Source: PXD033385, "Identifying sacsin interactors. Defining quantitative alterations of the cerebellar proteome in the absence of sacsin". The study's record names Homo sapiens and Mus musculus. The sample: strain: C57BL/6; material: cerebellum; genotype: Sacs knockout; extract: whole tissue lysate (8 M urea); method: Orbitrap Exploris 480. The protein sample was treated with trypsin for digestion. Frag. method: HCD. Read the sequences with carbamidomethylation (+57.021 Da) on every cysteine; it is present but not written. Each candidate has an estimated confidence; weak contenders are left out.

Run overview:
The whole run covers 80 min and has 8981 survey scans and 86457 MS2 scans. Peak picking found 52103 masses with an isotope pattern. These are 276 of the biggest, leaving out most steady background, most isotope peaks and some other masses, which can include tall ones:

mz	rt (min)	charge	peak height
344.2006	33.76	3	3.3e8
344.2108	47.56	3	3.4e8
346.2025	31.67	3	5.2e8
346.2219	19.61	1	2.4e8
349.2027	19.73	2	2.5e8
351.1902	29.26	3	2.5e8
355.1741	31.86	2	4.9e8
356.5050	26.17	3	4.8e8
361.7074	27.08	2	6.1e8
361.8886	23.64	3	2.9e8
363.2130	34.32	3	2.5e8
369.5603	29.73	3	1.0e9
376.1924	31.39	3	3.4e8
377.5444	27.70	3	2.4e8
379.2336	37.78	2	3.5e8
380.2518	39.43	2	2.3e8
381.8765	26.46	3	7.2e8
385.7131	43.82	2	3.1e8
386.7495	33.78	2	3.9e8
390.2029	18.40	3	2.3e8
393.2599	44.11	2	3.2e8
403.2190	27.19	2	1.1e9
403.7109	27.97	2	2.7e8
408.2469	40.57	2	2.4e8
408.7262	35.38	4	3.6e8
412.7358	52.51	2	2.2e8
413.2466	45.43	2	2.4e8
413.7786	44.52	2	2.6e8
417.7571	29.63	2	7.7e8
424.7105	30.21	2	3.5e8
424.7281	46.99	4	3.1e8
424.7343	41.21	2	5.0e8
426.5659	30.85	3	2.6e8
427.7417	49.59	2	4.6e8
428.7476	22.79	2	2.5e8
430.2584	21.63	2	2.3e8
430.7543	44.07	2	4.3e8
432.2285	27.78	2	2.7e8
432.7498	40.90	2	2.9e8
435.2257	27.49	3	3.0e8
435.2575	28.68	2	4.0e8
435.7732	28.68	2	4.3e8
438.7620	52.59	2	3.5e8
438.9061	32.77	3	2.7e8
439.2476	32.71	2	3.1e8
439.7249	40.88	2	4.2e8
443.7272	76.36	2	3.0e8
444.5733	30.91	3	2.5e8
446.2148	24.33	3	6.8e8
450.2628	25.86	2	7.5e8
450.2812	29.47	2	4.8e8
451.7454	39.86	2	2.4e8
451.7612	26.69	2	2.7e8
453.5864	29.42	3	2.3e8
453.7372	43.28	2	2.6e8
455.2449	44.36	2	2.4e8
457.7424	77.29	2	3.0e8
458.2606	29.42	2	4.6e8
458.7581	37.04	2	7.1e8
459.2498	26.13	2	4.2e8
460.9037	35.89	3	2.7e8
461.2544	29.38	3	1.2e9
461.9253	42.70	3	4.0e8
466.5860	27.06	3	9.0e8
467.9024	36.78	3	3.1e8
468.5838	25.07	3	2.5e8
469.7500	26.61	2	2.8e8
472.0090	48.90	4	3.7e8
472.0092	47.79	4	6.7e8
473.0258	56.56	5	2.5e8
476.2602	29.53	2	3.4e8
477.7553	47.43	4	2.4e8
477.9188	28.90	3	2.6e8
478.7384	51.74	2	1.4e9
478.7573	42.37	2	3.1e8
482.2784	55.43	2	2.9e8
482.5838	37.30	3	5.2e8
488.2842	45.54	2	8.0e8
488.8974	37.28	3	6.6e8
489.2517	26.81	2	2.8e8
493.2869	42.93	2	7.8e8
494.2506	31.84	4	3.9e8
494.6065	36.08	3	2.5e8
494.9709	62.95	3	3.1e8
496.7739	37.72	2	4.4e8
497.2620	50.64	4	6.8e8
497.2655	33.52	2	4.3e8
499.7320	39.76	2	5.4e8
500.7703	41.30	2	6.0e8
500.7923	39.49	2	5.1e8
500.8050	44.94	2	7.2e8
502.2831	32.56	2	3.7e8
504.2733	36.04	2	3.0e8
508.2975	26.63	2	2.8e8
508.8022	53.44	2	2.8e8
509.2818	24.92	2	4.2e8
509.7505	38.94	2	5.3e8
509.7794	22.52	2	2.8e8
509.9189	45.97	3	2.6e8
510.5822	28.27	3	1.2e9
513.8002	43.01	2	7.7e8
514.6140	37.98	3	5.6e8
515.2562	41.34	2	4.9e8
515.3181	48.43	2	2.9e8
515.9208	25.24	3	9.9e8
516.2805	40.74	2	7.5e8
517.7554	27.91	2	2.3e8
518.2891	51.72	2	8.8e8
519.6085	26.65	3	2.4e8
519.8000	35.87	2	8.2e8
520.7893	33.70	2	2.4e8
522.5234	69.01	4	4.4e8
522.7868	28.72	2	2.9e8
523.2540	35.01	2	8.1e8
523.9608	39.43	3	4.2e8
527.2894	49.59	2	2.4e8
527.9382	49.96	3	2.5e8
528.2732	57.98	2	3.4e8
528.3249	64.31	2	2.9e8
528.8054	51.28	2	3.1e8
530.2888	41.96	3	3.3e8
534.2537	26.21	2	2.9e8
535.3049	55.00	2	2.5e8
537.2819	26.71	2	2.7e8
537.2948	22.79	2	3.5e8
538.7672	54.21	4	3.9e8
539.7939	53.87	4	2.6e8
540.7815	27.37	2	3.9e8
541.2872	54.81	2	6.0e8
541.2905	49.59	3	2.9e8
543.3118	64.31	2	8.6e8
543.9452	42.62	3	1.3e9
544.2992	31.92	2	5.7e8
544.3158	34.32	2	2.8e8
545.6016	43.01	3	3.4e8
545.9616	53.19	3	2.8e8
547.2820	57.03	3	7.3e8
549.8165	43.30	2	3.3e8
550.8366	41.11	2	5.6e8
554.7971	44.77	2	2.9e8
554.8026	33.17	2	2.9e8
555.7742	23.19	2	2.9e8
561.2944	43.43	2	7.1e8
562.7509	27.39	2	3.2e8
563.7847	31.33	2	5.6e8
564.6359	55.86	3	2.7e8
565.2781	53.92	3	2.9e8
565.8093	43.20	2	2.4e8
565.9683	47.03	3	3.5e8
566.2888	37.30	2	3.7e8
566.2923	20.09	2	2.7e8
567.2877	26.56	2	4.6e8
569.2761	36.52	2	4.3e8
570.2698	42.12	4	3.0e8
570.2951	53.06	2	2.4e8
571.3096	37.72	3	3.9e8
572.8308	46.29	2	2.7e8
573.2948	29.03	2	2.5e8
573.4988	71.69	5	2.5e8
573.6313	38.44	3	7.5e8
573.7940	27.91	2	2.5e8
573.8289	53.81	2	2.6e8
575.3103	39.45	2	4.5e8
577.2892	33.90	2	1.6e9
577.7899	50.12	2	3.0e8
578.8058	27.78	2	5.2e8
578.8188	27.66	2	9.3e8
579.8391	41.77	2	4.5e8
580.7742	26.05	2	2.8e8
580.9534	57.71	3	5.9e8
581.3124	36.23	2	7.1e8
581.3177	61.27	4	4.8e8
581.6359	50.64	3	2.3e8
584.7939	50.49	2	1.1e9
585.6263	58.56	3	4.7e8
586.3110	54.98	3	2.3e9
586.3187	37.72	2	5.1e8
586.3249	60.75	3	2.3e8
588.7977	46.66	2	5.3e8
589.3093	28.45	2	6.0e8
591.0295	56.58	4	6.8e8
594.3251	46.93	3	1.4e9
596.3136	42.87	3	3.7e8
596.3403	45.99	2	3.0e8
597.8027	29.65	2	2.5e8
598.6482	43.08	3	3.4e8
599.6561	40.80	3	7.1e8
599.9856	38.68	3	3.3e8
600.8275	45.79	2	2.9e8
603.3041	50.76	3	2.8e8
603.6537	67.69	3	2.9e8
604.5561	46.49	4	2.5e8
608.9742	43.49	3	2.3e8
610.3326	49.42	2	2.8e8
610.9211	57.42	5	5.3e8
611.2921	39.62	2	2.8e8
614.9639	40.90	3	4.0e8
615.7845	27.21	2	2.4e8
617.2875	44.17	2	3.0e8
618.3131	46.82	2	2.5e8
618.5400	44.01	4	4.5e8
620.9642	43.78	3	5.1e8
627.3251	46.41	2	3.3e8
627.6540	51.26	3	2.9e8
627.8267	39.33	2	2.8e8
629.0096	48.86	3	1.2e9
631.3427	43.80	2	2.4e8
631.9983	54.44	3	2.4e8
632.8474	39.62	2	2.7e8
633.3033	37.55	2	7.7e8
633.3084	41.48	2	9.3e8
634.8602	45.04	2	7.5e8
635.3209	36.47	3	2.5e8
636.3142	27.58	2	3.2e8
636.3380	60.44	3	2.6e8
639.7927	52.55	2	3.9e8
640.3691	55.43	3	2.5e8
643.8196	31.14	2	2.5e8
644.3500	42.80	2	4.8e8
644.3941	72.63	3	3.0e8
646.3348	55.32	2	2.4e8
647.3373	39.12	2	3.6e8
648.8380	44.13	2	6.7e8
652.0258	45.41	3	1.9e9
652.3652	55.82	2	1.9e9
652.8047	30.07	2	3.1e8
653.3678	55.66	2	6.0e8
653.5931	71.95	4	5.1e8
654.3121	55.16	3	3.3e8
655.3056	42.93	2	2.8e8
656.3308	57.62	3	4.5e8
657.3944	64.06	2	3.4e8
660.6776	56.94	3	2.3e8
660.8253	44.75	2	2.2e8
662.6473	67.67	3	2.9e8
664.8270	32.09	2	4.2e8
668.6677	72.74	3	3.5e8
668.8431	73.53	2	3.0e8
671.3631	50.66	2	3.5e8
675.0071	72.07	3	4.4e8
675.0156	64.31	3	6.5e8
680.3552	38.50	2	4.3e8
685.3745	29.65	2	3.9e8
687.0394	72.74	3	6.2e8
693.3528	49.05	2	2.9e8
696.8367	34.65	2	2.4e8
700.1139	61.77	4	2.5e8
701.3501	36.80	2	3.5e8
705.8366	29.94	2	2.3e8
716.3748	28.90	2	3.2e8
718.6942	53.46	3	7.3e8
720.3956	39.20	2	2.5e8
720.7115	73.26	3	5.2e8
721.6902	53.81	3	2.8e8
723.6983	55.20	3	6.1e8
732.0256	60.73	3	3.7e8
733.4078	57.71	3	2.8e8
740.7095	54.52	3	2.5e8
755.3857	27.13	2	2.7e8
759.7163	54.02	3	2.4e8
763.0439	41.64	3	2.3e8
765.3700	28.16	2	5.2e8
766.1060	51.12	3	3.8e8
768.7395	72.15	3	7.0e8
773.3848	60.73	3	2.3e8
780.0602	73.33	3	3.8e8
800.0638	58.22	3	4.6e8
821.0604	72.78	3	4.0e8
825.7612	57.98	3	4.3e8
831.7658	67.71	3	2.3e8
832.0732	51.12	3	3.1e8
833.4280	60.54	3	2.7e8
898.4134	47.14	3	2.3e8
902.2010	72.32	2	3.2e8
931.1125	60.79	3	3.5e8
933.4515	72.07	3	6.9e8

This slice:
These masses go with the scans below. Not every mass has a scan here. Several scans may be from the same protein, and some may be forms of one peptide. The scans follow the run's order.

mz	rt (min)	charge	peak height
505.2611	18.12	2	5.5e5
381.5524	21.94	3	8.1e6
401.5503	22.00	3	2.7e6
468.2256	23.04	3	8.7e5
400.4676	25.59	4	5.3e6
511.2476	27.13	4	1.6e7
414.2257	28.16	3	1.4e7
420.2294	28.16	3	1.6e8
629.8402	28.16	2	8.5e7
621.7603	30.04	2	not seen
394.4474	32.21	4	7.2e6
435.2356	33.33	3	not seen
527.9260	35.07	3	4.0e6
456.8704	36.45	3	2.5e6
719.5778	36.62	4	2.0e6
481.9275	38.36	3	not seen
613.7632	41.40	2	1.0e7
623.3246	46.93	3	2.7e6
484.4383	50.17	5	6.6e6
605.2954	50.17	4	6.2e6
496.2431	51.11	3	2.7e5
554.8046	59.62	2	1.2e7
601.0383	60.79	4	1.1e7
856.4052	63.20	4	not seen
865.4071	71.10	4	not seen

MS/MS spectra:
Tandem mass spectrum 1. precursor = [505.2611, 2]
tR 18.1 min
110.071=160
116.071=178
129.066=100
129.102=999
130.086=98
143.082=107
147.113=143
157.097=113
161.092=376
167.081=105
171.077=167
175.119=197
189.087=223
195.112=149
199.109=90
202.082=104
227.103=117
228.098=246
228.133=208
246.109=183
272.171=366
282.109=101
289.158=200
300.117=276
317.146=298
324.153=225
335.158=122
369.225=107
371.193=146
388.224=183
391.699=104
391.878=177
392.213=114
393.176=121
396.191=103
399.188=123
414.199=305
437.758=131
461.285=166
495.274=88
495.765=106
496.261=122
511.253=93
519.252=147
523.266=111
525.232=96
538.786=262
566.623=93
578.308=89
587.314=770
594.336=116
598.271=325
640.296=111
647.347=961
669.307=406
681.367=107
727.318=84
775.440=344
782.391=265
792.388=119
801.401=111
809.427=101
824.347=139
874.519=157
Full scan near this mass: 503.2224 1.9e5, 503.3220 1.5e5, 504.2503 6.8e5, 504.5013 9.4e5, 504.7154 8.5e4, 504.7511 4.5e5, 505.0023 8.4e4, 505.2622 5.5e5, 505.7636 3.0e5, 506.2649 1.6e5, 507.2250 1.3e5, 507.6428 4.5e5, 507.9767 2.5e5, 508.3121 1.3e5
Marked peaks: {"y1": 175.119, "y5": 598.271, "y6": 669.307, "y6²⁺": 335.158, "y7": 782.391, "y7²⁺": 391.699, "b2": 129.066, "b3": 228.133, "p-H2O²⁺": 496.261, "immonium H": 110.071}
Peptide call: AGVLAGHDNR
How sure: 0.99
Close rivals: n/a
Looks chimeric with: TSGAPPESNPSDVKGEGTRK, 4+, precursor 504.25. Ions: y1 147.113, b2 189.087, b3 246.109, b4 317.146, b5 414.199, y4 461.285, b6 511.253, b7 640.296, y6 647.347, y7 775.440

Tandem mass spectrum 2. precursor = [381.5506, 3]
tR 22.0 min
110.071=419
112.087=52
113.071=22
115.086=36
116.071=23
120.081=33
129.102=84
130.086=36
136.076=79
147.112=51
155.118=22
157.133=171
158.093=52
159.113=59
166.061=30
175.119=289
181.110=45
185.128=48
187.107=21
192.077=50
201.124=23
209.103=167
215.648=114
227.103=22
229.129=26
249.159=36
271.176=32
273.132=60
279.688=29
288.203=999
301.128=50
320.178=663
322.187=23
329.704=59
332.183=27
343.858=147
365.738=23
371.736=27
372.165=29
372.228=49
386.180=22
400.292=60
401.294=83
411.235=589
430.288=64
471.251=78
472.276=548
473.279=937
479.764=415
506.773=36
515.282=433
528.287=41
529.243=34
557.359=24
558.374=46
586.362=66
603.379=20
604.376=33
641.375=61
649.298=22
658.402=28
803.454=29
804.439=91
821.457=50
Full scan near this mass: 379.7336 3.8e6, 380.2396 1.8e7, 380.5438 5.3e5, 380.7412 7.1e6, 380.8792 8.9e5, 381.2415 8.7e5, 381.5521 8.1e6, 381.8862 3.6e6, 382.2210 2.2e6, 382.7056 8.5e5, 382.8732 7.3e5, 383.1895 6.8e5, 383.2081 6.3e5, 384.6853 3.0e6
Marked peaks: {"y1": 175.119, "y3": 430.288, "y3²⁺": 215.648, "y5": 658.402, "y5²⁺": 329.704, "y6": 821.457, "y6²⁺": 411.235, "y7²⁺": 479.764, "y7³⁺": 320.178, "y8²⁺": 515.282, "y8³⁺": 343.858, "b2": 185.128, "b3": 322.187, "y1-NH3": 158.093, "y4-NH3": 528.287, "y5-NH3": 641.375, "y6-H2O": 803.454, "y6-NH3": 804.439, "y7-NH3²⁺": 471.251, "y8-NH3²⁺": 506.773, "a2": 157.133, "internal AHY": 372.165, "internal HYID": 529.243, "immonium H": 110.071, "immonium R-NH3": 112.087, "immonium Y": 136.076}
Peptide call: LAHYIDRVR
How sure: 0.99
Close rivals: n/a

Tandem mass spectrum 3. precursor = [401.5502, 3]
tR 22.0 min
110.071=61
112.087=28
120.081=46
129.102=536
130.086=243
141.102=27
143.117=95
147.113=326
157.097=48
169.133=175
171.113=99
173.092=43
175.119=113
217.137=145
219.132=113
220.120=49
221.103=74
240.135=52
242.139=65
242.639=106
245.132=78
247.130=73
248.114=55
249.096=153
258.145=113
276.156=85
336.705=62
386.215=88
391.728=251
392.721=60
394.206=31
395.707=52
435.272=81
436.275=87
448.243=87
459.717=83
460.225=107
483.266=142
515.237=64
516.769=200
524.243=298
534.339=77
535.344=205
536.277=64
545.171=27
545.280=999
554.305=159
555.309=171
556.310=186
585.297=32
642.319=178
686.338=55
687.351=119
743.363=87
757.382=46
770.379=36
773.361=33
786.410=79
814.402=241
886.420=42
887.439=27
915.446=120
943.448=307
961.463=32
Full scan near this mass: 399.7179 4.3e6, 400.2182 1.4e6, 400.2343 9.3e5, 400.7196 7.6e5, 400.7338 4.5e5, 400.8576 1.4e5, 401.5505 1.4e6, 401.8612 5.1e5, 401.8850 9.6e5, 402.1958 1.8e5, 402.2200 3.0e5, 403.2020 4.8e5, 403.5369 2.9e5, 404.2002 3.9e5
Marked peaks: {"y1": 147.113, "y2": 276.156, "y4": 448.243, "y7²⁺": 395.707, "y8²⁺": 460.225, "y9²⁺": 516.769, "y10²⁺": 545.280, "b2": 171.113, "y1-H2O": 129.102, "y1-NH3": 130.086, "y2-H2O": 258.145, "y10-H2O²⁺": 536.277, "a2": 143.117, "immonium R-NH3": 112.087}
Peptide call: LGLERADTAEK
How sure: 0.99
Close rivals: n/a

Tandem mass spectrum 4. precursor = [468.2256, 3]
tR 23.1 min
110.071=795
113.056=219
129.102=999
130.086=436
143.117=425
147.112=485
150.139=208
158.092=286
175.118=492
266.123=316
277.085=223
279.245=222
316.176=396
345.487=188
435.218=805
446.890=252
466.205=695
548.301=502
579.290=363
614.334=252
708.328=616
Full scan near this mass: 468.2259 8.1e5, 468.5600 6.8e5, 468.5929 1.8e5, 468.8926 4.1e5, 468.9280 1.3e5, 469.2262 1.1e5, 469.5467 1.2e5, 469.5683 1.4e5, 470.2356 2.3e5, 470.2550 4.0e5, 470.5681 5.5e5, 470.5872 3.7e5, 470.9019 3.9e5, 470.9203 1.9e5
Marked peaks: {"y1": 147.112, "y4": 435.218, "y5": 548.301, "b2": 266.123, "b4": 466.205, "b5": 579.290, "b6": 708.328, "y1-H2O": 129.102, "y1-NH3": 130.086, "p-CH4SO³⁺": 446.890, "internal EM(ox)": 277.085, "immonium H": 110.071}
Peptide call: HQEALEM(ox)ISNSK
How sure: 0.99
Close rivals: n/a

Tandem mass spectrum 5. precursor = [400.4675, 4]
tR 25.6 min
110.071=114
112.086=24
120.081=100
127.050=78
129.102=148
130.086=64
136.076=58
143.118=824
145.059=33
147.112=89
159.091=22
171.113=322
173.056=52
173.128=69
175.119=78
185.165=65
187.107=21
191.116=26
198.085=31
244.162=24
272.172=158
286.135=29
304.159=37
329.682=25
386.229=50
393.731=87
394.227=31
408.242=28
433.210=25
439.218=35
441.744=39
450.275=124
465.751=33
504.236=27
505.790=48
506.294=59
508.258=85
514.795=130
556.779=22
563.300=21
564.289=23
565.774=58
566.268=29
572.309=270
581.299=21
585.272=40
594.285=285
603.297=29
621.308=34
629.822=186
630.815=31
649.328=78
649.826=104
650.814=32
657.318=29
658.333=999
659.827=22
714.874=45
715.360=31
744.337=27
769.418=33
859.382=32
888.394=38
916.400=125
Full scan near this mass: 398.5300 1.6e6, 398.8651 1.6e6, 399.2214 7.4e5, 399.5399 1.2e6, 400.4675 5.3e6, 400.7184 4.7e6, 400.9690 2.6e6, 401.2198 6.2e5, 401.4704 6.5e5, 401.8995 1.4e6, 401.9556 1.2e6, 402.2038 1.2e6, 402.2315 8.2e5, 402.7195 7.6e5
Marked peaks: {"y1": 147.112, "y6²⁺": 393.731, "y7²⁺": 450.275, "y8²⁺": 514.795, "y9²⁺": 572.309, "y10²⁺": 629.822, "y11²⁺": 658.333, "y12²⁺": 714.874, "b2": 171.113, "y1-H2O": 129.102, "y1-NH3": 130.086, "y8-H2O²⁺": 505.790, "y9-H2O²⁺": 563.300, "y10-NH3²⁺": 621.308, "y11-H2O²⁺": 649.328, "a2": 143.118, "internal GD-CO": 145.059, "internal GD": 173.056, "immonium R-NH3": 112.086, "y8-H2O²⁺ isotope": 506.294, "y11-H2O²⁺ isotope": 649.826}
Peptide call: AVLGDDEITREPRK
How sure: 0.99
Close rivals: n/a

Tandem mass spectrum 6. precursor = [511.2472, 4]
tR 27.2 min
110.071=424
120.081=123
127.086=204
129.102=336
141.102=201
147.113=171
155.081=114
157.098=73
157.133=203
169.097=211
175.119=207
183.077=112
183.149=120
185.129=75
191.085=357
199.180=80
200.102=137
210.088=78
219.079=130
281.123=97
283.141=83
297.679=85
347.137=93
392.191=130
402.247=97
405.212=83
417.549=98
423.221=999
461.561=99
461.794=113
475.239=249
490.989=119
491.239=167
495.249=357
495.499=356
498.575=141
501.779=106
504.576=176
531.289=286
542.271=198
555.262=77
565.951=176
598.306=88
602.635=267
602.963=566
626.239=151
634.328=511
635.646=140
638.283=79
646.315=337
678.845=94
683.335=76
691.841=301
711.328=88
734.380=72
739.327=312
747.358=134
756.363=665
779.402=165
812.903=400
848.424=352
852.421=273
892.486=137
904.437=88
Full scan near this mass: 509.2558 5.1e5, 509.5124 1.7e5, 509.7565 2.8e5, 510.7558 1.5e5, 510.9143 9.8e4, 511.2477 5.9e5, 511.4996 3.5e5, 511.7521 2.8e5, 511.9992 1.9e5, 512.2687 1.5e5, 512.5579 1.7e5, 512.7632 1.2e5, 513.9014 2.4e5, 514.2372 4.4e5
Marked peaks: {"y1": 175.119, "y3": 402.247, "y4": 531.289, "y5": 646.315, "y6²⁺": 392.191, "y10²⁺": 634.328, "y10³⁺": 423.221, "y11²⁺": 691.841, "y11³⁺": 461.561, "y13²⁺": 812.903, "y13³⁺": 542.271, "y14²⁺": 848.424, "y14³⁺": 565.951, "b2": 219.079, "b3": 347.137, "y11-NH3²⁺": 683.335, "b2-CH4SO": 155.081, "b3-CH4SO": 283.141, "b7-CH4SO": 711.328, "a2": 191.085, "p-CH4SO⁴⁺": 495.249, "internal AL-CO": 157.133, "internal AL": 185.129, "internal AQ": 200.102, "immonium H": 110.071, "p-CH4SO⁴⁺ isotope": 495.499}
Peptide call: M(ox)AQALEDLRSQHDEQVR
How sure: 0.99
Close rivals: n/a

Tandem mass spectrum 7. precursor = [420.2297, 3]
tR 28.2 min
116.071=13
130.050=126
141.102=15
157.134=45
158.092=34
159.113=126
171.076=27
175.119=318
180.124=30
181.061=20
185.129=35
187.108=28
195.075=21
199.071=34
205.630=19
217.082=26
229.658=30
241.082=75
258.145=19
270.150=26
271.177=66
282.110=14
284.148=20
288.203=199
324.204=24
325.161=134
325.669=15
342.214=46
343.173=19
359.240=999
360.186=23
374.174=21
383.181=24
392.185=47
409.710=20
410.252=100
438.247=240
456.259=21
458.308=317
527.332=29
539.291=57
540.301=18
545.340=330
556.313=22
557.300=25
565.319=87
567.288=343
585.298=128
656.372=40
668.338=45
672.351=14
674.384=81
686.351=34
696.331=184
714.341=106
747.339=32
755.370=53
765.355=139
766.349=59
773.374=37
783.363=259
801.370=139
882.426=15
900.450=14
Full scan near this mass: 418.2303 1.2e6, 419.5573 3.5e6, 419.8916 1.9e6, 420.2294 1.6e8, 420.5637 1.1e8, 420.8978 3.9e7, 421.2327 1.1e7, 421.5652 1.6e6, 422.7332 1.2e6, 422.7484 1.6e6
Marked peaks: {"y1": 175.119, "y2": 288.203, "y3": 359.240, "y3²⁺": 180.124, "y4": 458.308, "y4²⁺": 229.658, "y5": 545.340, "y6": 674.384, "y10²⁺": 565.319, "b3": 343.173, "b4": 456.259, "b5": 585.298, "b6": 714.341, "b7": 801.370, "b8": 900.450, "y1-NH3": 158.092, "y2-NH3": 271.177, "y3-NH3": 342.214, "y5-H2O": 527.332, "y6-H2O": 656.372, "y10-H2O²⁺": 556.313, "b3-H2O": 325.161, "b4-H2O": 438.247, "b5-H2O": 567.288, "b5-H2O²⁺": 284.148, "b6-H2O": 696.331, "b7-H2O": 783.363, "b7-H2O²⁺": 392.185, "b8-H2O": 882.426, "a5": 557.300, "a6": 686.351, "a7": 773.374, "internal AL-CO": 157.134, "internal SV-CO": 159.113, "internal AL": 185.129, "internal SV": 187.108, "internal ES-H2O": 199.071, "internal ES": 217.082, "internal SVA": 258.145}
Peptide call: EGRLEESVALR
How sure: 0.99
Close rivals: n/a

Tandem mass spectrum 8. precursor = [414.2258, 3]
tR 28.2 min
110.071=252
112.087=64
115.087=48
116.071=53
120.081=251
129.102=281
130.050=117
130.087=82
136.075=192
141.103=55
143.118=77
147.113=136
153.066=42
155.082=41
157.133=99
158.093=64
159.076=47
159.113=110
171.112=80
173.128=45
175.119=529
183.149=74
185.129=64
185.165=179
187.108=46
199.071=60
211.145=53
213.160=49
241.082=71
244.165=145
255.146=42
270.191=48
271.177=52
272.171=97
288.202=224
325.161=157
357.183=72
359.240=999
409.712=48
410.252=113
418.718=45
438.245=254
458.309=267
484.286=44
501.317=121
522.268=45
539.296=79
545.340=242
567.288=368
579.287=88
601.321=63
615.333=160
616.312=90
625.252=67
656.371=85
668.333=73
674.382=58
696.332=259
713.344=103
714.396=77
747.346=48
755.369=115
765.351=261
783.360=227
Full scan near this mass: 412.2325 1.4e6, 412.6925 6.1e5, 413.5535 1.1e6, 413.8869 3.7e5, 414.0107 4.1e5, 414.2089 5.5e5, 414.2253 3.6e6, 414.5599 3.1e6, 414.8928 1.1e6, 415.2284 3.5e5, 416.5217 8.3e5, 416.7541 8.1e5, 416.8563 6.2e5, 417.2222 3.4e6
Against scan 7, this peptide measures about 18.01 Da lighter. The peaks in common include scan 7's y1, y2, y3, y4, y5 and y6. Shifted by that mass: that scan's b3 to 325.161, b4 to 438.245, b5 to 567.288, b6 to 696.332, b7 to 783.360.
Marked peaks: {"y1": 175.119, "y2": 288.202, "y3": 359.240, "y4": 458.309, "y5": 545.340, "y6": 674.382, "b3": 325.161, "b4": 438.245, "b5": 567.288, "b6": 696.332, "b7": 783.360, "y1-NH3": 158.093, "y2-H2O": 270.191, "y2-NH3": 271.177, "y6-H2O": 656.371, "b7-H2O": 765.351, "a4": 410.252, "a5": 539.296, "a6": 668.333, "a7": 755.369, "internal VA-CO": 143.118, "internal AL-CO": 157.133, "internal SV-CO": 159.113, "internal VA": 171.112, "internal AL": 185.129, "internal SV": 187.108, "immonium R-NH3": 112.087}
Peptide call: (pyro)-EGRLEESVALR
How sure: 0.70
Close rivals: n/a

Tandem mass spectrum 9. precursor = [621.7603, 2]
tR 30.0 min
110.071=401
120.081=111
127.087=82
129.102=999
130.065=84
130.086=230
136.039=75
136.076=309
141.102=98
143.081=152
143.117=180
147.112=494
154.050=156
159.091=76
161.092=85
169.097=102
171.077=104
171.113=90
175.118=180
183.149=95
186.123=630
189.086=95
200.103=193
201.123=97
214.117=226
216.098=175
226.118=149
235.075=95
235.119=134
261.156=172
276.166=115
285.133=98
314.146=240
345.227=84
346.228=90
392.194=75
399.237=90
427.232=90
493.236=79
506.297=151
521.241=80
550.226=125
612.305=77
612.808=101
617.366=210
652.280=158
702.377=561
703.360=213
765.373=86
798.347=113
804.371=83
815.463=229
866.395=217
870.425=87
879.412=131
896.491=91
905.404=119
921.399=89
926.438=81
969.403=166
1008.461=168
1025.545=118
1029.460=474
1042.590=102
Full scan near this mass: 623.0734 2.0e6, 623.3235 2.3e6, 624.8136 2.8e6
Marked peaks: {"y1": 147.112, "y2": 261.156, "y3": 392.194, "y4": 521.241, "y5": 652.280, "y6": 765.373, "y7": 879.412, "y8": 1008.461, "b2": 235.075, "y1-H2O": 129.102, "y1-NH3": 130.086, "b2-CH4SO": 171.077}
Peptide call: SM(ox)ENIMEMNK
How sure: 0.99
Close rivals: n/a

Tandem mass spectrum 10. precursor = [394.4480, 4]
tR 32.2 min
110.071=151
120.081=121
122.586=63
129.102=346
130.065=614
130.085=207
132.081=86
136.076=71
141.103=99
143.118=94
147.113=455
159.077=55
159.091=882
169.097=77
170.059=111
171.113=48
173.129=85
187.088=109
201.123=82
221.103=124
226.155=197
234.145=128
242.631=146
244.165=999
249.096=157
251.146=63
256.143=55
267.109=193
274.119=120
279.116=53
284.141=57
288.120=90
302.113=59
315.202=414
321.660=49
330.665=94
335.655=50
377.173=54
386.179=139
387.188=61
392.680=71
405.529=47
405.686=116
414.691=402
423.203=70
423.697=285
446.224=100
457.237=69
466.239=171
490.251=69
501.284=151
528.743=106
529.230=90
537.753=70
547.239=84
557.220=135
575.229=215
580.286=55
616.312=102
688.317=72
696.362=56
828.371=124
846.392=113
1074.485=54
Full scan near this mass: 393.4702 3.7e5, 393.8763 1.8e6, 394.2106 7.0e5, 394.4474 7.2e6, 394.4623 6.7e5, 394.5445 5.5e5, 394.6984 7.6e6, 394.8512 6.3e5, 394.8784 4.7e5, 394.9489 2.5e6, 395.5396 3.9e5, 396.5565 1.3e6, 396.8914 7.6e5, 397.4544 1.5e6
Marked peaks: {"y1": 147.113, "y2": 244.165, "y2²⁺": 122.586, "y3": 315.202, "y4": 501.284, "y4²⁺": 251.146, "y5": 616.312, "b2": 267.109, "b5": 575.229, "b5²⁺": 288.120, "b6": 688.317, "b8": 846.392, "b8²⁺": 423.697, "b10": 1074.485, "b10²⁺": 537.753, "y1-H2O": 129.102, "y1-NH3": 130.085, "y2-H2O": 226.155, "y4-NH3²⁺": 242.631, "b2-H2O": 249.096, "b5-H2O": 557.220, "b5-H2O²⁺": 279.116, "b6-H2O²⁺": 335.655, "b7-H2O²⁺": 386.179, "b8-H2O": 828.371, "b8-H2O²⁺": 414.691, "b10-H2O²⁺": 528.743, "a5": 547.239, "internal AP-CO": 141.103, "internal GI-CO": 143.118, "internal TG": 159.077, "internal AP": 169.097, "internal GI": 171.113, "internal DW-CO": 274.119, "internal DW": 302.113, "internal TGID": 387.188, "immonium H": 110.071, "immonium W": 159.091}
Peptide call: EHNGHITGIDWAPK
How sure: 0.99
Close rivals: n/a

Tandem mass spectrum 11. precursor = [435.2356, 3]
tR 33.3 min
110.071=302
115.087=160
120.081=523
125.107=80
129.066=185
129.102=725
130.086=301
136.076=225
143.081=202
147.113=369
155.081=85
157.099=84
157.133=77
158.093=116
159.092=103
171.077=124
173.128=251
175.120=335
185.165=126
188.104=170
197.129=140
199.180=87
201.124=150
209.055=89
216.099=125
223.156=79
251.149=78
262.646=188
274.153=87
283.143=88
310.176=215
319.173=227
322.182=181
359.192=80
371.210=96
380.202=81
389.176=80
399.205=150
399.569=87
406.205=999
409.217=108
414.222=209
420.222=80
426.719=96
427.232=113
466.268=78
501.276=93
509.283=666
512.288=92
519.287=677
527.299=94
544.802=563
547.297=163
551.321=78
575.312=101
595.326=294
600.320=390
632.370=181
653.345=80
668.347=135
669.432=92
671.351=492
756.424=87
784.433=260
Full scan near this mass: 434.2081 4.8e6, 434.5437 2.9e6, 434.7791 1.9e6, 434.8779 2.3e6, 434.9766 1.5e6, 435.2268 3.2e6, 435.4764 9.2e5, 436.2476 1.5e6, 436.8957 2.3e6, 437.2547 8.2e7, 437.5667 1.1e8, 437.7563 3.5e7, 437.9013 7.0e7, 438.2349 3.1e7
Marked peaks: {"y1": 175.120, "y4": 547.297, "y4²⁺": 274.153, "y8²⁺": 509.283, "y9²⁺": 544.802, "y10²⁺": 595.326, "b2": 216.099, "b6²⁺": 322.182, "y1-NH3": 158.093, "a2": 188.104, "immonium F": 120.081}
Peptide call: NTASLRNPFQR
How sure: 0.90
Close rivals: n/a
Looks chimeric with: SGKPGPFLLSGSR, 3+, precursor 434.91. Ions: y3 319.173, y4 406.205, b5 427.232, y5 519.287, y6 632.370, b7 671.351, b8 784.433

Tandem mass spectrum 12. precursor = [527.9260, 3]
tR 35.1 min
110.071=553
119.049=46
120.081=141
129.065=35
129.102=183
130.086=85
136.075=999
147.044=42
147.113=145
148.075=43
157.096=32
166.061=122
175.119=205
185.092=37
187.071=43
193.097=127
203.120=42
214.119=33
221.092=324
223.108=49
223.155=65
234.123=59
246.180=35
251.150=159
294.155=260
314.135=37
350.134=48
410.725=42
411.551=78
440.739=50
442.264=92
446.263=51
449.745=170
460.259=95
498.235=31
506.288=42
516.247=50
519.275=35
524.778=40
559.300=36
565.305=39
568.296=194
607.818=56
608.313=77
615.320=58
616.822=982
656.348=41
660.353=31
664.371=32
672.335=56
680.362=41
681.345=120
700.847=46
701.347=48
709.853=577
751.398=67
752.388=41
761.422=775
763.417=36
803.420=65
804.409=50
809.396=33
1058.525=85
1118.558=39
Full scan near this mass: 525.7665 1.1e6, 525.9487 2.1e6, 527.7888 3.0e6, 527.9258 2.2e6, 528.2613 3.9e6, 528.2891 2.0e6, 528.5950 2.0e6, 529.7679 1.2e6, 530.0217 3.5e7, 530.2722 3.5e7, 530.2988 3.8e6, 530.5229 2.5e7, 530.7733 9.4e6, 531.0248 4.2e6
Marked peaks: {"y1": 175.119, "y6²⁺": 410.725, "y7²⁺": 460.259, "y8²⁺": 524.778, "y9²⁺": 568.296, "y10²⁺": 616.822, "y10³⁺": 411.551, "y11²⁺": 681.345, "y12²⁺": 709.853, "b2": 221.092, "b3": 350.134, "y5-NH3": 656.348, "y6-NH3": 803.420, "y9-NH3": 1118.558, "y10-H2O²⁺": 607.818, "y10-NH3²⁺": 608.313, "y11-H2O²⁺": 672.335, "y12-H2O²⁺": 700.847, "y12-NH3²⁺": 701.347, "a2": 193.097, "internal PS-CO": 157.096, "internal PS": 185.092, "internal GE": 187.071, "internal EPS": 314.135, "immonium F": 120.081, "immonium Y": 136.075}
Peptide call: YGEPSEVFINRDR
How sure: 0.99
Close rivals: n/a

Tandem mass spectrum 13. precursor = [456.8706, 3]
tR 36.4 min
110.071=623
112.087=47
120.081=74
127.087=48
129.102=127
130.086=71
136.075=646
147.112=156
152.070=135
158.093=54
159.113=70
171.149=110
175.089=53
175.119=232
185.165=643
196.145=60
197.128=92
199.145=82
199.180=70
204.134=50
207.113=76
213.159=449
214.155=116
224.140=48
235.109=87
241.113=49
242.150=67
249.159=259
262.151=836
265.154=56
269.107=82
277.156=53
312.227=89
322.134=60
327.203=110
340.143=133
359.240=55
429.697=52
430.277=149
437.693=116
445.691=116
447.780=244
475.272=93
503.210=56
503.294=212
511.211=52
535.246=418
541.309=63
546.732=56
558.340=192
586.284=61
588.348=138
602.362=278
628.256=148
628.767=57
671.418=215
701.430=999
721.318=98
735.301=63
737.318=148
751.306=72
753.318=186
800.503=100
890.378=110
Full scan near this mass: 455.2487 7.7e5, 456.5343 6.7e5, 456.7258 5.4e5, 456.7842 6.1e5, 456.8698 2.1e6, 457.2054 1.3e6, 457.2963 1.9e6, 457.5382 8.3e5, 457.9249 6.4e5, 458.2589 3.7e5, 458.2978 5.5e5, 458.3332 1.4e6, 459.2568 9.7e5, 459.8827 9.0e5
Marked peaks: {"y1": 175.119, "y2": 262.151, "y5": 535.246, "y6": 753.318, "y7": 890.378, "y7²⁺": 445.691, "y8²⁺": 511.211, "y9²⁺": 546.732, "y10²⁺": 628.256, "b2": 277.156, "y1-NH3": 158.093, "y6-H2O": 735.301, "a2": 249.159, "internal AMH": 340.143, "internal YAMH": 503.210, "immonium H": 110.071, "immonium R-NH3": 112.087, "immonium Y": 136.075}
Peptide call: IYAMHW(diox)GTDSR
How sure: 0.90
Close rivals: n/a

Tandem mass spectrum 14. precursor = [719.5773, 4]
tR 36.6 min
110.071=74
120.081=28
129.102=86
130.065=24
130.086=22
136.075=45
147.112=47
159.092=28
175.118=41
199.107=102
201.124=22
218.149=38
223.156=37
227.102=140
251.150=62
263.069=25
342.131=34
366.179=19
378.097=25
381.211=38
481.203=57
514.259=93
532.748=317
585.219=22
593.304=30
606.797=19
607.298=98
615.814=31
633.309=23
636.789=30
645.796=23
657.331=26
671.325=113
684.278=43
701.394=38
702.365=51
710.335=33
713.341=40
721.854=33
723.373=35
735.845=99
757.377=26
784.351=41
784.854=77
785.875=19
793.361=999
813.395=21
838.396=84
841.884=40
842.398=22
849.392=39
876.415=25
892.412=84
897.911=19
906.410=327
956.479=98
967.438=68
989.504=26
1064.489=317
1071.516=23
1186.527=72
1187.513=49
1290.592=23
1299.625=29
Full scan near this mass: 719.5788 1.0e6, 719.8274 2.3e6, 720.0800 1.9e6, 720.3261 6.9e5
Marked peaks: {"y1": 147.112, "y2": 218.149, "y3": 381.211, "y6": 723.373, "y7": 838.396, "y8": 967.438, "y9": 1064.489, "y9²⁺": 532.748, "y11": 1290.592, "y11²⁺": 645.796, "b8²⁺": 514.259, "b9²⁺": 607.298, "b10²⁺": 671.325, "b11²⁺": 735.845, "b12²⁺": 793.361, "b13²⁺": 841.884, "b14²⁺": 906.410, "y1-H2O": 129.102, "y1-NH3": 130.086, "y2-NH3": 201.124, "y11-H2O²⁺": 636.789, "b12-H2O²⁺": 784.351, "b12-NH3²⁺": 784.854, "internal PT": 199.107, "internal EP": 227.102, "internal EDP": 342.131, "internal PEDENV": 684.278, "immonium Y": 136.075, "immonium W": 159.092}
Peptide call: RQREPTMQWQEDPEPEDENVYAK
How sure: 0.99
Close rivals: n/a

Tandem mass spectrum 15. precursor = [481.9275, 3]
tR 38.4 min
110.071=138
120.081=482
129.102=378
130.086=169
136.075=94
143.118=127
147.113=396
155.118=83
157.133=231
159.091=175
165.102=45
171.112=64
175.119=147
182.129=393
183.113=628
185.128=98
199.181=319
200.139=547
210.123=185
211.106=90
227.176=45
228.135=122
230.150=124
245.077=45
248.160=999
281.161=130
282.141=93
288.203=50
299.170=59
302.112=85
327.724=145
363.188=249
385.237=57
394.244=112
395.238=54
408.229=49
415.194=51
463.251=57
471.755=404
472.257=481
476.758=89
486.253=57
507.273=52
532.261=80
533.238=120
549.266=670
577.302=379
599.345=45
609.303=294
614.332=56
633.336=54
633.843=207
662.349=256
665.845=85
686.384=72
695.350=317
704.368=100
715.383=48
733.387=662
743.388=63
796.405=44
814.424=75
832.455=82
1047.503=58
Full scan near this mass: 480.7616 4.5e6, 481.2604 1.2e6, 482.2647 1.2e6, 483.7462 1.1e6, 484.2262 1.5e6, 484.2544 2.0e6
Marked peaks: {"y1": 175.119, "y5²⁺": 327.724, "y6²⁺": 385.237, "y8²⁺": 507.273, "y10²⁺": 609.303, "y11²⁺": 665.845, "b2": 227.176, "y10-CH4SO²⁺": 577.302, "y11-CH4SO²⁺": 633.843, "a2": 199.181}
Peptide call: LLGM(ox)EDDIPLRR
How sure: 0.90
Close rivals: n/a
Looks chimeric with: QVALWDTK, 2+, precursor 480.76. Ions: y1 147.113, b2 228.135, y2 248.160, b3 299.170, y3 363.188, y4 549.266, y5 662.349, y6 733.387, y7 832.455

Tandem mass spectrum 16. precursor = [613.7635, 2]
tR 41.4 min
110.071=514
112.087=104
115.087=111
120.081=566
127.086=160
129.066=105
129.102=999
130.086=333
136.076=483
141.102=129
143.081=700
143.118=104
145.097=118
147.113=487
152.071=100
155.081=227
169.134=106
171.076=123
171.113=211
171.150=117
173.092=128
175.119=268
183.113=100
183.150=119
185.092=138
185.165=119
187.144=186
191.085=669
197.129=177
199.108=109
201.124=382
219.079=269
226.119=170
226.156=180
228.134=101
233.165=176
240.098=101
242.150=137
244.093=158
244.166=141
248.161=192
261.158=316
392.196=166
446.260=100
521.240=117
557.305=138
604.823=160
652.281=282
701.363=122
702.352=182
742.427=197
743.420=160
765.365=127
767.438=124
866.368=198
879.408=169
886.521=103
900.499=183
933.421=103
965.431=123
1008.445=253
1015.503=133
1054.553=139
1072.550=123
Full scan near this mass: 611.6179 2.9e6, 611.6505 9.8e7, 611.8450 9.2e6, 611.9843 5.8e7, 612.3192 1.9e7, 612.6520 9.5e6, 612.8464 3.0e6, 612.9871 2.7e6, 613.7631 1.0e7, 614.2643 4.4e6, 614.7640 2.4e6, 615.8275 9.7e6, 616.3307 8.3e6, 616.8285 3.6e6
Compared with scan 9, the neutral mass is about 15.99 Da lighter. Recurring here: that scan's y1, y2, y3, y4, y5, y6, y7 and y8. Moved by the same mass: scan 9's b2 to 219.079.
Marked peaks: {"y1": 147.113, "y2": 261.158, "y3": 392.196, "y4": 521.240, "y5": 652.281, "y6": 765.365, "y7": 879.408, "y8": 1008.445, "b2": 219.079, "y1-H2O": 129.102, "y1-NH3": 130.086, "a2": 191.085}
Peptide call: SMENIMEMNK
How sure: 0.99
Close rivals: n/a

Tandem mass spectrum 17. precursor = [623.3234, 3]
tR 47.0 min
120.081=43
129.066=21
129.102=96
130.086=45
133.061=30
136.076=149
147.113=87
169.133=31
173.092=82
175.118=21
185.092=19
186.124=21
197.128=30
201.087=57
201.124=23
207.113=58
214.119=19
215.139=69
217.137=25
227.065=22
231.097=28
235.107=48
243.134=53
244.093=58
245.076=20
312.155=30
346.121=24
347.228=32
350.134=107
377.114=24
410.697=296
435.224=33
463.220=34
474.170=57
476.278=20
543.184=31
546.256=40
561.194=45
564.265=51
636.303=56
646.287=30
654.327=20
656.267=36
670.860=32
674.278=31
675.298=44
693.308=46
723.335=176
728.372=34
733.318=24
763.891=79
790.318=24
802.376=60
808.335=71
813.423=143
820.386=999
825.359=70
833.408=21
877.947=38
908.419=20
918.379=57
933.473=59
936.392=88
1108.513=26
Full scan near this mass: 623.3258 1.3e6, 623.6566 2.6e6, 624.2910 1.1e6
Marked peaks: {"y1": 175.118, "y11²⁺": 670.860, "y12²⁺": 728.372, "y13²⁺": 763.891, "y14²⁺": 813.423, "y15²⁺": 877.947, "b2": 243.134, "a2": 215.139}
Peptide call: LEVADEWARPEQAVVR
How sure: 0.90
Close rivals: n/a

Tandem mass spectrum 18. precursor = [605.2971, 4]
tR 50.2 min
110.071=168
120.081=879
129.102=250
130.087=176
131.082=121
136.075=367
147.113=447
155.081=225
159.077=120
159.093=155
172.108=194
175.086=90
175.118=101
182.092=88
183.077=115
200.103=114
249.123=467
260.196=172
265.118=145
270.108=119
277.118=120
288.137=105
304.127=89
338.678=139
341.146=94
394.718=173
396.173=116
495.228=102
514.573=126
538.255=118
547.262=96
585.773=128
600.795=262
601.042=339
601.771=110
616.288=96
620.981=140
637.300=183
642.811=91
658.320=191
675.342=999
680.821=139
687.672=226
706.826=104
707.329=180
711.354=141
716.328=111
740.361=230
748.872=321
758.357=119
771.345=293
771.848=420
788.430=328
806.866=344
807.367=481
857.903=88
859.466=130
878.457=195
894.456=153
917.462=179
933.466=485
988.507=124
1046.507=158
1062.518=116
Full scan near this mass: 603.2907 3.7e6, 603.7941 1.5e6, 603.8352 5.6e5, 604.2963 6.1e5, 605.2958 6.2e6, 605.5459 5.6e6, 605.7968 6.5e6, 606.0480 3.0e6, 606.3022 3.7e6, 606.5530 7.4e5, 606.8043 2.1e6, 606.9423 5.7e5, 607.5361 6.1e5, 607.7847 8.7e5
Marked peaks: {"y1": 147.113, "y6": 675.342, "y7": 788.430, "y7²⁺": 394.718, "y8": 859.466, "y9": 988.507, "y13²⁺": 748.872, "y16³⁺": 620.981, "y18³⁺": 687.672, "y19³⁺": 711.354, "y20³⁺": 740.361, "b2": 200.103, "y1-H2O": 129.102, "y1-NH3": 130.087, "y6-NH3": 658.320, "b2-H2O": 182.092, "b2-NH3": 183.077, "b3-NH3": 270.108, "b4-NH3": 341.146, "b8-H2O²⁺": 396.173, "b11-H2O²⁺": 585.773, "b13-H2O²⁺": 706.826, "b13-NH3²⁺": 707.329, "b14-NH3²⁺": 771.848, "b15-H2O²⁺": 806.866, "b15-NH3²⁺": 807.367, "a2": 172.108, "p-H2O⁴⁺": 600.795, "p-NH3⁴⁺": 601.042, "internal AS-CO": 131.082, "internal AS": 159.077, "immonium H": 110.071}
Peptide call: QASAAENHIHELEEALAGERDK
How sure: 0.90
Close rivals: n/a

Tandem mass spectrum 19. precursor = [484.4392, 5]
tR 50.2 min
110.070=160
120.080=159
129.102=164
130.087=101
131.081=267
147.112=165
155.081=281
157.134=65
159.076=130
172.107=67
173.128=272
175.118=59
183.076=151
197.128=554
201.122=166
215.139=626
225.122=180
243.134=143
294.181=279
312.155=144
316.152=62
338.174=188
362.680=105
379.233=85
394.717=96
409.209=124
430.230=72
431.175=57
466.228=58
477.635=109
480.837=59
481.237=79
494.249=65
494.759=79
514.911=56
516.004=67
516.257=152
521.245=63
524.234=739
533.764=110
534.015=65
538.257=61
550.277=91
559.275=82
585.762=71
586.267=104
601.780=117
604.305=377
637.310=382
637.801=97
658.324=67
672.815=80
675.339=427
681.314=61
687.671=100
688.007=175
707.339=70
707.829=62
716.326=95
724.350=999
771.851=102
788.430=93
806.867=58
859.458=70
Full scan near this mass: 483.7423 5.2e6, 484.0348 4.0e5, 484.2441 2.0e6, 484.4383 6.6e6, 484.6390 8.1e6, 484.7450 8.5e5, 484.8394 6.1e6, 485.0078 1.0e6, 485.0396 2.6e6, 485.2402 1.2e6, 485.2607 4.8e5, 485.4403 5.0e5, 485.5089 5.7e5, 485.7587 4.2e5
Same neutral mass as scan 18, in a different charge state and at about the same time. Recurring here: that scan's y1, y6, y7, y7²⁺, y8 and y18³⁺.
Marked peaks: {"y1": 147.112, "y5": 604.305, "y6": 675.339, "y6²⁺": 338.174, "y7": 788.430, "y7²⁺": 394.717, "y8": 859.458, "y8²⁺": 430.230, "y9²⁺": 494.759, "y10²⁺": 559.275, "y18³⁺": 687.671, "y1-H2O": 129.102, "y1-NH3": 130.087, "y6-NH3": 658.324, "y10-H2O²⁺": 550.277, "b2-NH3": 183.076, "b10-H2O²⁺": 521.245, "b11-H2O²⁺": 585.762, "b11-NH3²⁺": 586.267, "b14-NH3²⁺": 771.851, "b15-H2O²⁺": 806.867, "a2": 172.107, "p-H2O⁵⁺": 480.837, "immonium H": 110.070, "y18³⁺ isotope": 688.007}
Peptide call: QASAAENHIHELEEALAGERDK
How sure: 0.90
Close rivals: n/a

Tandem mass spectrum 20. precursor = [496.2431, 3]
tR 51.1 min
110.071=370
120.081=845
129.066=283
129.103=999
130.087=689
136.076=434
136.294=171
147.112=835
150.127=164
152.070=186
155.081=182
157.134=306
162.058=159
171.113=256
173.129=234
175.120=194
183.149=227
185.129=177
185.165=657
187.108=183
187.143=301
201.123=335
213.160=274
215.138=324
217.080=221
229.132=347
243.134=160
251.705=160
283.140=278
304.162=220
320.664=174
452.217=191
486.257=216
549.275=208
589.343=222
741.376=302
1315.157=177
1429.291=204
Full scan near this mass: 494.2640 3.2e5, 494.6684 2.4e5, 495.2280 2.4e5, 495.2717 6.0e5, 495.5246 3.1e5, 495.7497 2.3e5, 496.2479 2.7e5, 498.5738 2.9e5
Marked peaks: none made
Peptide call: unidentified

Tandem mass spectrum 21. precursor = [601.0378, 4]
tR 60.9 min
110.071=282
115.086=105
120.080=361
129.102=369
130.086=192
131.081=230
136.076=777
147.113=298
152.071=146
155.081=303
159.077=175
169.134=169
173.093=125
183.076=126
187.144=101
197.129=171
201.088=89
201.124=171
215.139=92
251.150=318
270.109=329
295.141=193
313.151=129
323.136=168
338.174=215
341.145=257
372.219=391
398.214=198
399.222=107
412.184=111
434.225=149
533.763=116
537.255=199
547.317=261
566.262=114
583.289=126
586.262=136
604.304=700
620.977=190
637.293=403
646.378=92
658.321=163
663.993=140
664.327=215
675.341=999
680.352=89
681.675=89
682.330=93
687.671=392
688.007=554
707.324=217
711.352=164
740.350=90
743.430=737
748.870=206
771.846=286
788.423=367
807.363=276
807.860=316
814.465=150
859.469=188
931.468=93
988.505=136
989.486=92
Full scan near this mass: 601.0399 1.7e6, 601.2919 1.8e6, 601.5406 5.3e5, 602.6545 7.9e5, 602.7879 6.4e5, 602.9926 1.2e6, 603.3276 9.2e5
Relative to scan 18, the neutral mass is about 17.04 Da lighter. Shared peaks include that scan's y6, y7, y8, y9, y13²⁺, y16³⁺, y18³⁺ and y19³⁺.
Marked peaks: {"y1": 147.113, "y5": 604.304, "y6": 675.341, "y6²⁺": 338.174, "y7": 788.423, "y8": 859.469, "y9": 988.505, "y13²⁺": 748.870, "y16³⁺": 620.977, "y17³⁺": 663.993, "y18³⁺": 687.671, "y19³⁺": 711.352, "y19⁴⁺": 533.763, "b2": 183.076, "b3": 270.109, "b4": 341.145, "b5": 412.184, "b11²⁺": 586.262, "b13²⁺": 707.324, "b14²⁺": 771.846, "b15²⁺": 807.363, "y1-H2O": 129.102, "y1-NH3": 130.086, "y6-NH3": 658.321, "b4-H2O": 323.136, "a2": 155.081, "a4": 313.151, "internal AS-CO": 131.081, "internal AS": 159.077, "internal AE-CO": 173.093, "internal AE": 201.088, "internal HI": 251.150, "immonium H": 110.071, "y17³⁺ isotope": 664.327, "y18³⁺ isotope": 688.007, "b15²⁺ isotope": 807.860}
Peptide call: (pyro)-QASAAENHIHELEEALAGERDK
How sure: 0.99
Close rivals: n/a

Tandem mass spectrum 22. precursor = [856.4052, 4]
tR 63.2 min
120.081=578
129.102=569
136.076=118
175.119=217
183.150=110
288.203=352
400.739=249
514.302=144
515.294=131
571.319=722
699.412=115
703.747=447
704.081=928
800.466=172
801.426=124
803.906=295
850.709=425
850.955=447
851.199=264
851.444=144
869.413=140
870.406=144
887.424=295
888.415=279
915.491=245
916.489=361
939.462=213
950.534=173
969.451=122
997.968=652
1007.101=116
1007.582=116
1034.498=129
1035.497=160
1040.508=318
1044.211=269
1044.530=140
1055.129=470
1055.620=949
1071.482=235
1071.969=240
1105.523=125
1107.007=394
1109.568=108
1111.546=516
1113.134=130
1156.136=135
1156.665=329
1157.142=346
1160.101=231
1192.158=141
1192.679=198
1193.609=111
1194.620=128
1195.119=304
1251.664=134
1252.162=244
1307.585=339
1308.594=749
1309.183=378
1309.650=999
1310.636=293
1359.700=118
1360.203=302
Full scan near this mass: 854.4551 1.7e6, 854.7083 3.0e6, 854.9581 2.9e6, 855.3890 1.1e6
Marked peaks: {"y8": 939.462, "y9": 1040.508, "y10": 1111.546, "b16²⁺": 803.906, "b19²⁺": 969.451, "b20²⁺": 997.968, "b21²⁺": 1071.482, "b22²⁺": 1107.007, "b31³⁺": 1055.129, "y1-H2O": 129.102, "y20-H2O²⁺": 1034.498, "immonium F": 120.081}
Peptide call: AGVLAGHDNRVSCLGVTDDGM(ox)AVATGSWDSFLK
How sure: 0.90
Close rivals: n/a

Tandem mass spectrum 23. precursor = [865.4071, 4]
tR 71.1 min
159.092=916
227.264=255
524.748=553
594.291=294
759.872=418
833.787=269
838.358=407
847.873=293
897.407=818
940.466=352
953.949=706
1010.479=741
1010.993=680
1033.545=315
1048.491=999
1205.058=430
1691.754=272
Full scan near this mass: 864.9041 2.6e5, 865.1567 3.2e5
Marked peaks: {"y5": 594.291, "y7": 838.358, "y9": 1048.491, "y9²⁺": 524.748, "b13²⁺": 759.872, "b15²⁺": 897.407, "b16²⁺": 953.949, "b17²⁺": 1010.479, "immonium W": 159.092}
Peptide call: LDRFKEPPAYGPM(ox)CDILWSDPLEDFGNEK isolated at M+3
How sure: 0.65
Close rivals: LDRFKEPP(ox)AYGPMCDILWSDPLEDFGNEK isolated at M+3, 0.05; LDRFKEPPAYGP(ox)MCDILWSDPLEDFGNEK isolated at M+3, 0.05; LDRFKEP(ox)PAYGPMCDILWSDPLEDFGNEK isolated at M+3, 0.05

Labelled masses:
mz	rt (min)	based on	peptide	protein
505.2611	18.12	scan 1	AGVLAGHDNR	Gnb1 (or a close relative)
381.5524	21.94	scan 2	LAHYIDRVR	Lmnb2
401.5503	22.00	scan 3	LGLERADTAEK	Scrn3
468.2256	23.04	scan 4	HQEALEM(ox)ISNSK	Scrn3
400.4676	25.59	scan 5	AVLGDDEITREPRK	Dlg1
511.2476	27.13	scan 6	M(ox)AQALEDLRSQHDEQVR	Lmnb2
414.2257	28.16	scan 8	(pyro)-EGRLEESVALR (uncertain)	Ppp3ca, if the peptide is right
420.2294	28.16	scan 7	EGRLEESVALR	Ppp3ca
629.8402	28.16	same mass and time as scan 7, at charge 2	EGRLEESVALR	Ppp3ca
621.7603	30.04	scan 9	SM(ox)ENIMEMNK	Dlg1
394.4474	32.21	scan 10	EHNGHITGIDWAPK	Arpc1a
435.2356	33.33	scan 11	NTASLRNPFQR	Trpm3
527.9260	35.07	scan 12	YGEPSEVFINRDR	Pspc1
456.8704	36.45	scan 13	IYAMHW(diox)GTDSR	Gnb1 (or a close relative)
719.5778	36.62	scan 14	RQREPTMQWQEDPEPEDENVYAK	Ndufb11
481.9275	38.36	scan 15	LLGM(ox)EDDIPLRR	Trpm3
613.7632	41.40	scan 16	SMENIMEMNK	Dlg1
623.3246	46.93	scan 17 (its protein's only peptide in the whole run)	LEVADEWARPEQAVVR	Inpp5j (rests on one peptide)
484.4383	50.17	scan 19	QASAAENHIHELEEALAGERDK	Lmnb2
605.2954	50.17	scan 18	QASAAENHIHELEEALAGERDK	Lmnb2
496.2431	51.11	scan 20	unlabelled	-
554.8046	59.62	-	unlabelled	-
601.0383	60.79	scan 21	(pyro)-QASAAENHIHELEEALAGERDK	Lmnb2
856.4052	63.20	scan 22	AGVLAGHDNRVSCLGVTDDGM(ox)AVATGSWDSFLK	Gnb1 (or a close relative)
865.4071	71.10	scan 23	LDRFKEPPAYGPM(ox)CDILWSDPLEDFGNEK isolated at M+3 (site uncertain)	Ppp3ca

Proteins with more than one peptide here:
- Scans 1, 13 and 22: 3 peptides of Guanine nucleotide-binding protein G(I)/G(S)/G(T) subunit beta-1 (Gnb1, P62874). These scans cover residues 58-68 and 305-337 of its 340 residues. Each could also come from a close relative.
- Scans 2, 6, 18, 19 and 21: 3 peptides of Lamin-B2 (Lmnb2, P21619). These scans cover residues 35-43, 234-250 and 305-326 of its 596 residues.
- Scans 3 and 4: 2 peptides of Secernin-3 (Scrn3, Q3TMH2). These scans cover residues 115-125 and 351-362 of its 418 residues.
- Scans 5, 9 and 16: 2 peptides of Disks large homolog 1 (Dlg1, Q811D0). These scans cover residues 453-466 and 835-844 of its 905 residues.
- Scans 7 and 23: 2 peptides of Protein phosphatase 3 catalytic subunit alpha (Ppp3ca, P63328). These scans cover residues 53-63 and 215-243 of its 521 residues. Scan 8 may belong here too.
- Scans 11 and 15: 2 peptides of Transient receptor potential cation channel subfamily M member 3 (Trpm3, J9SQF3). These scans cover residues 622-633 and 1690-1700 of its 1732 residues.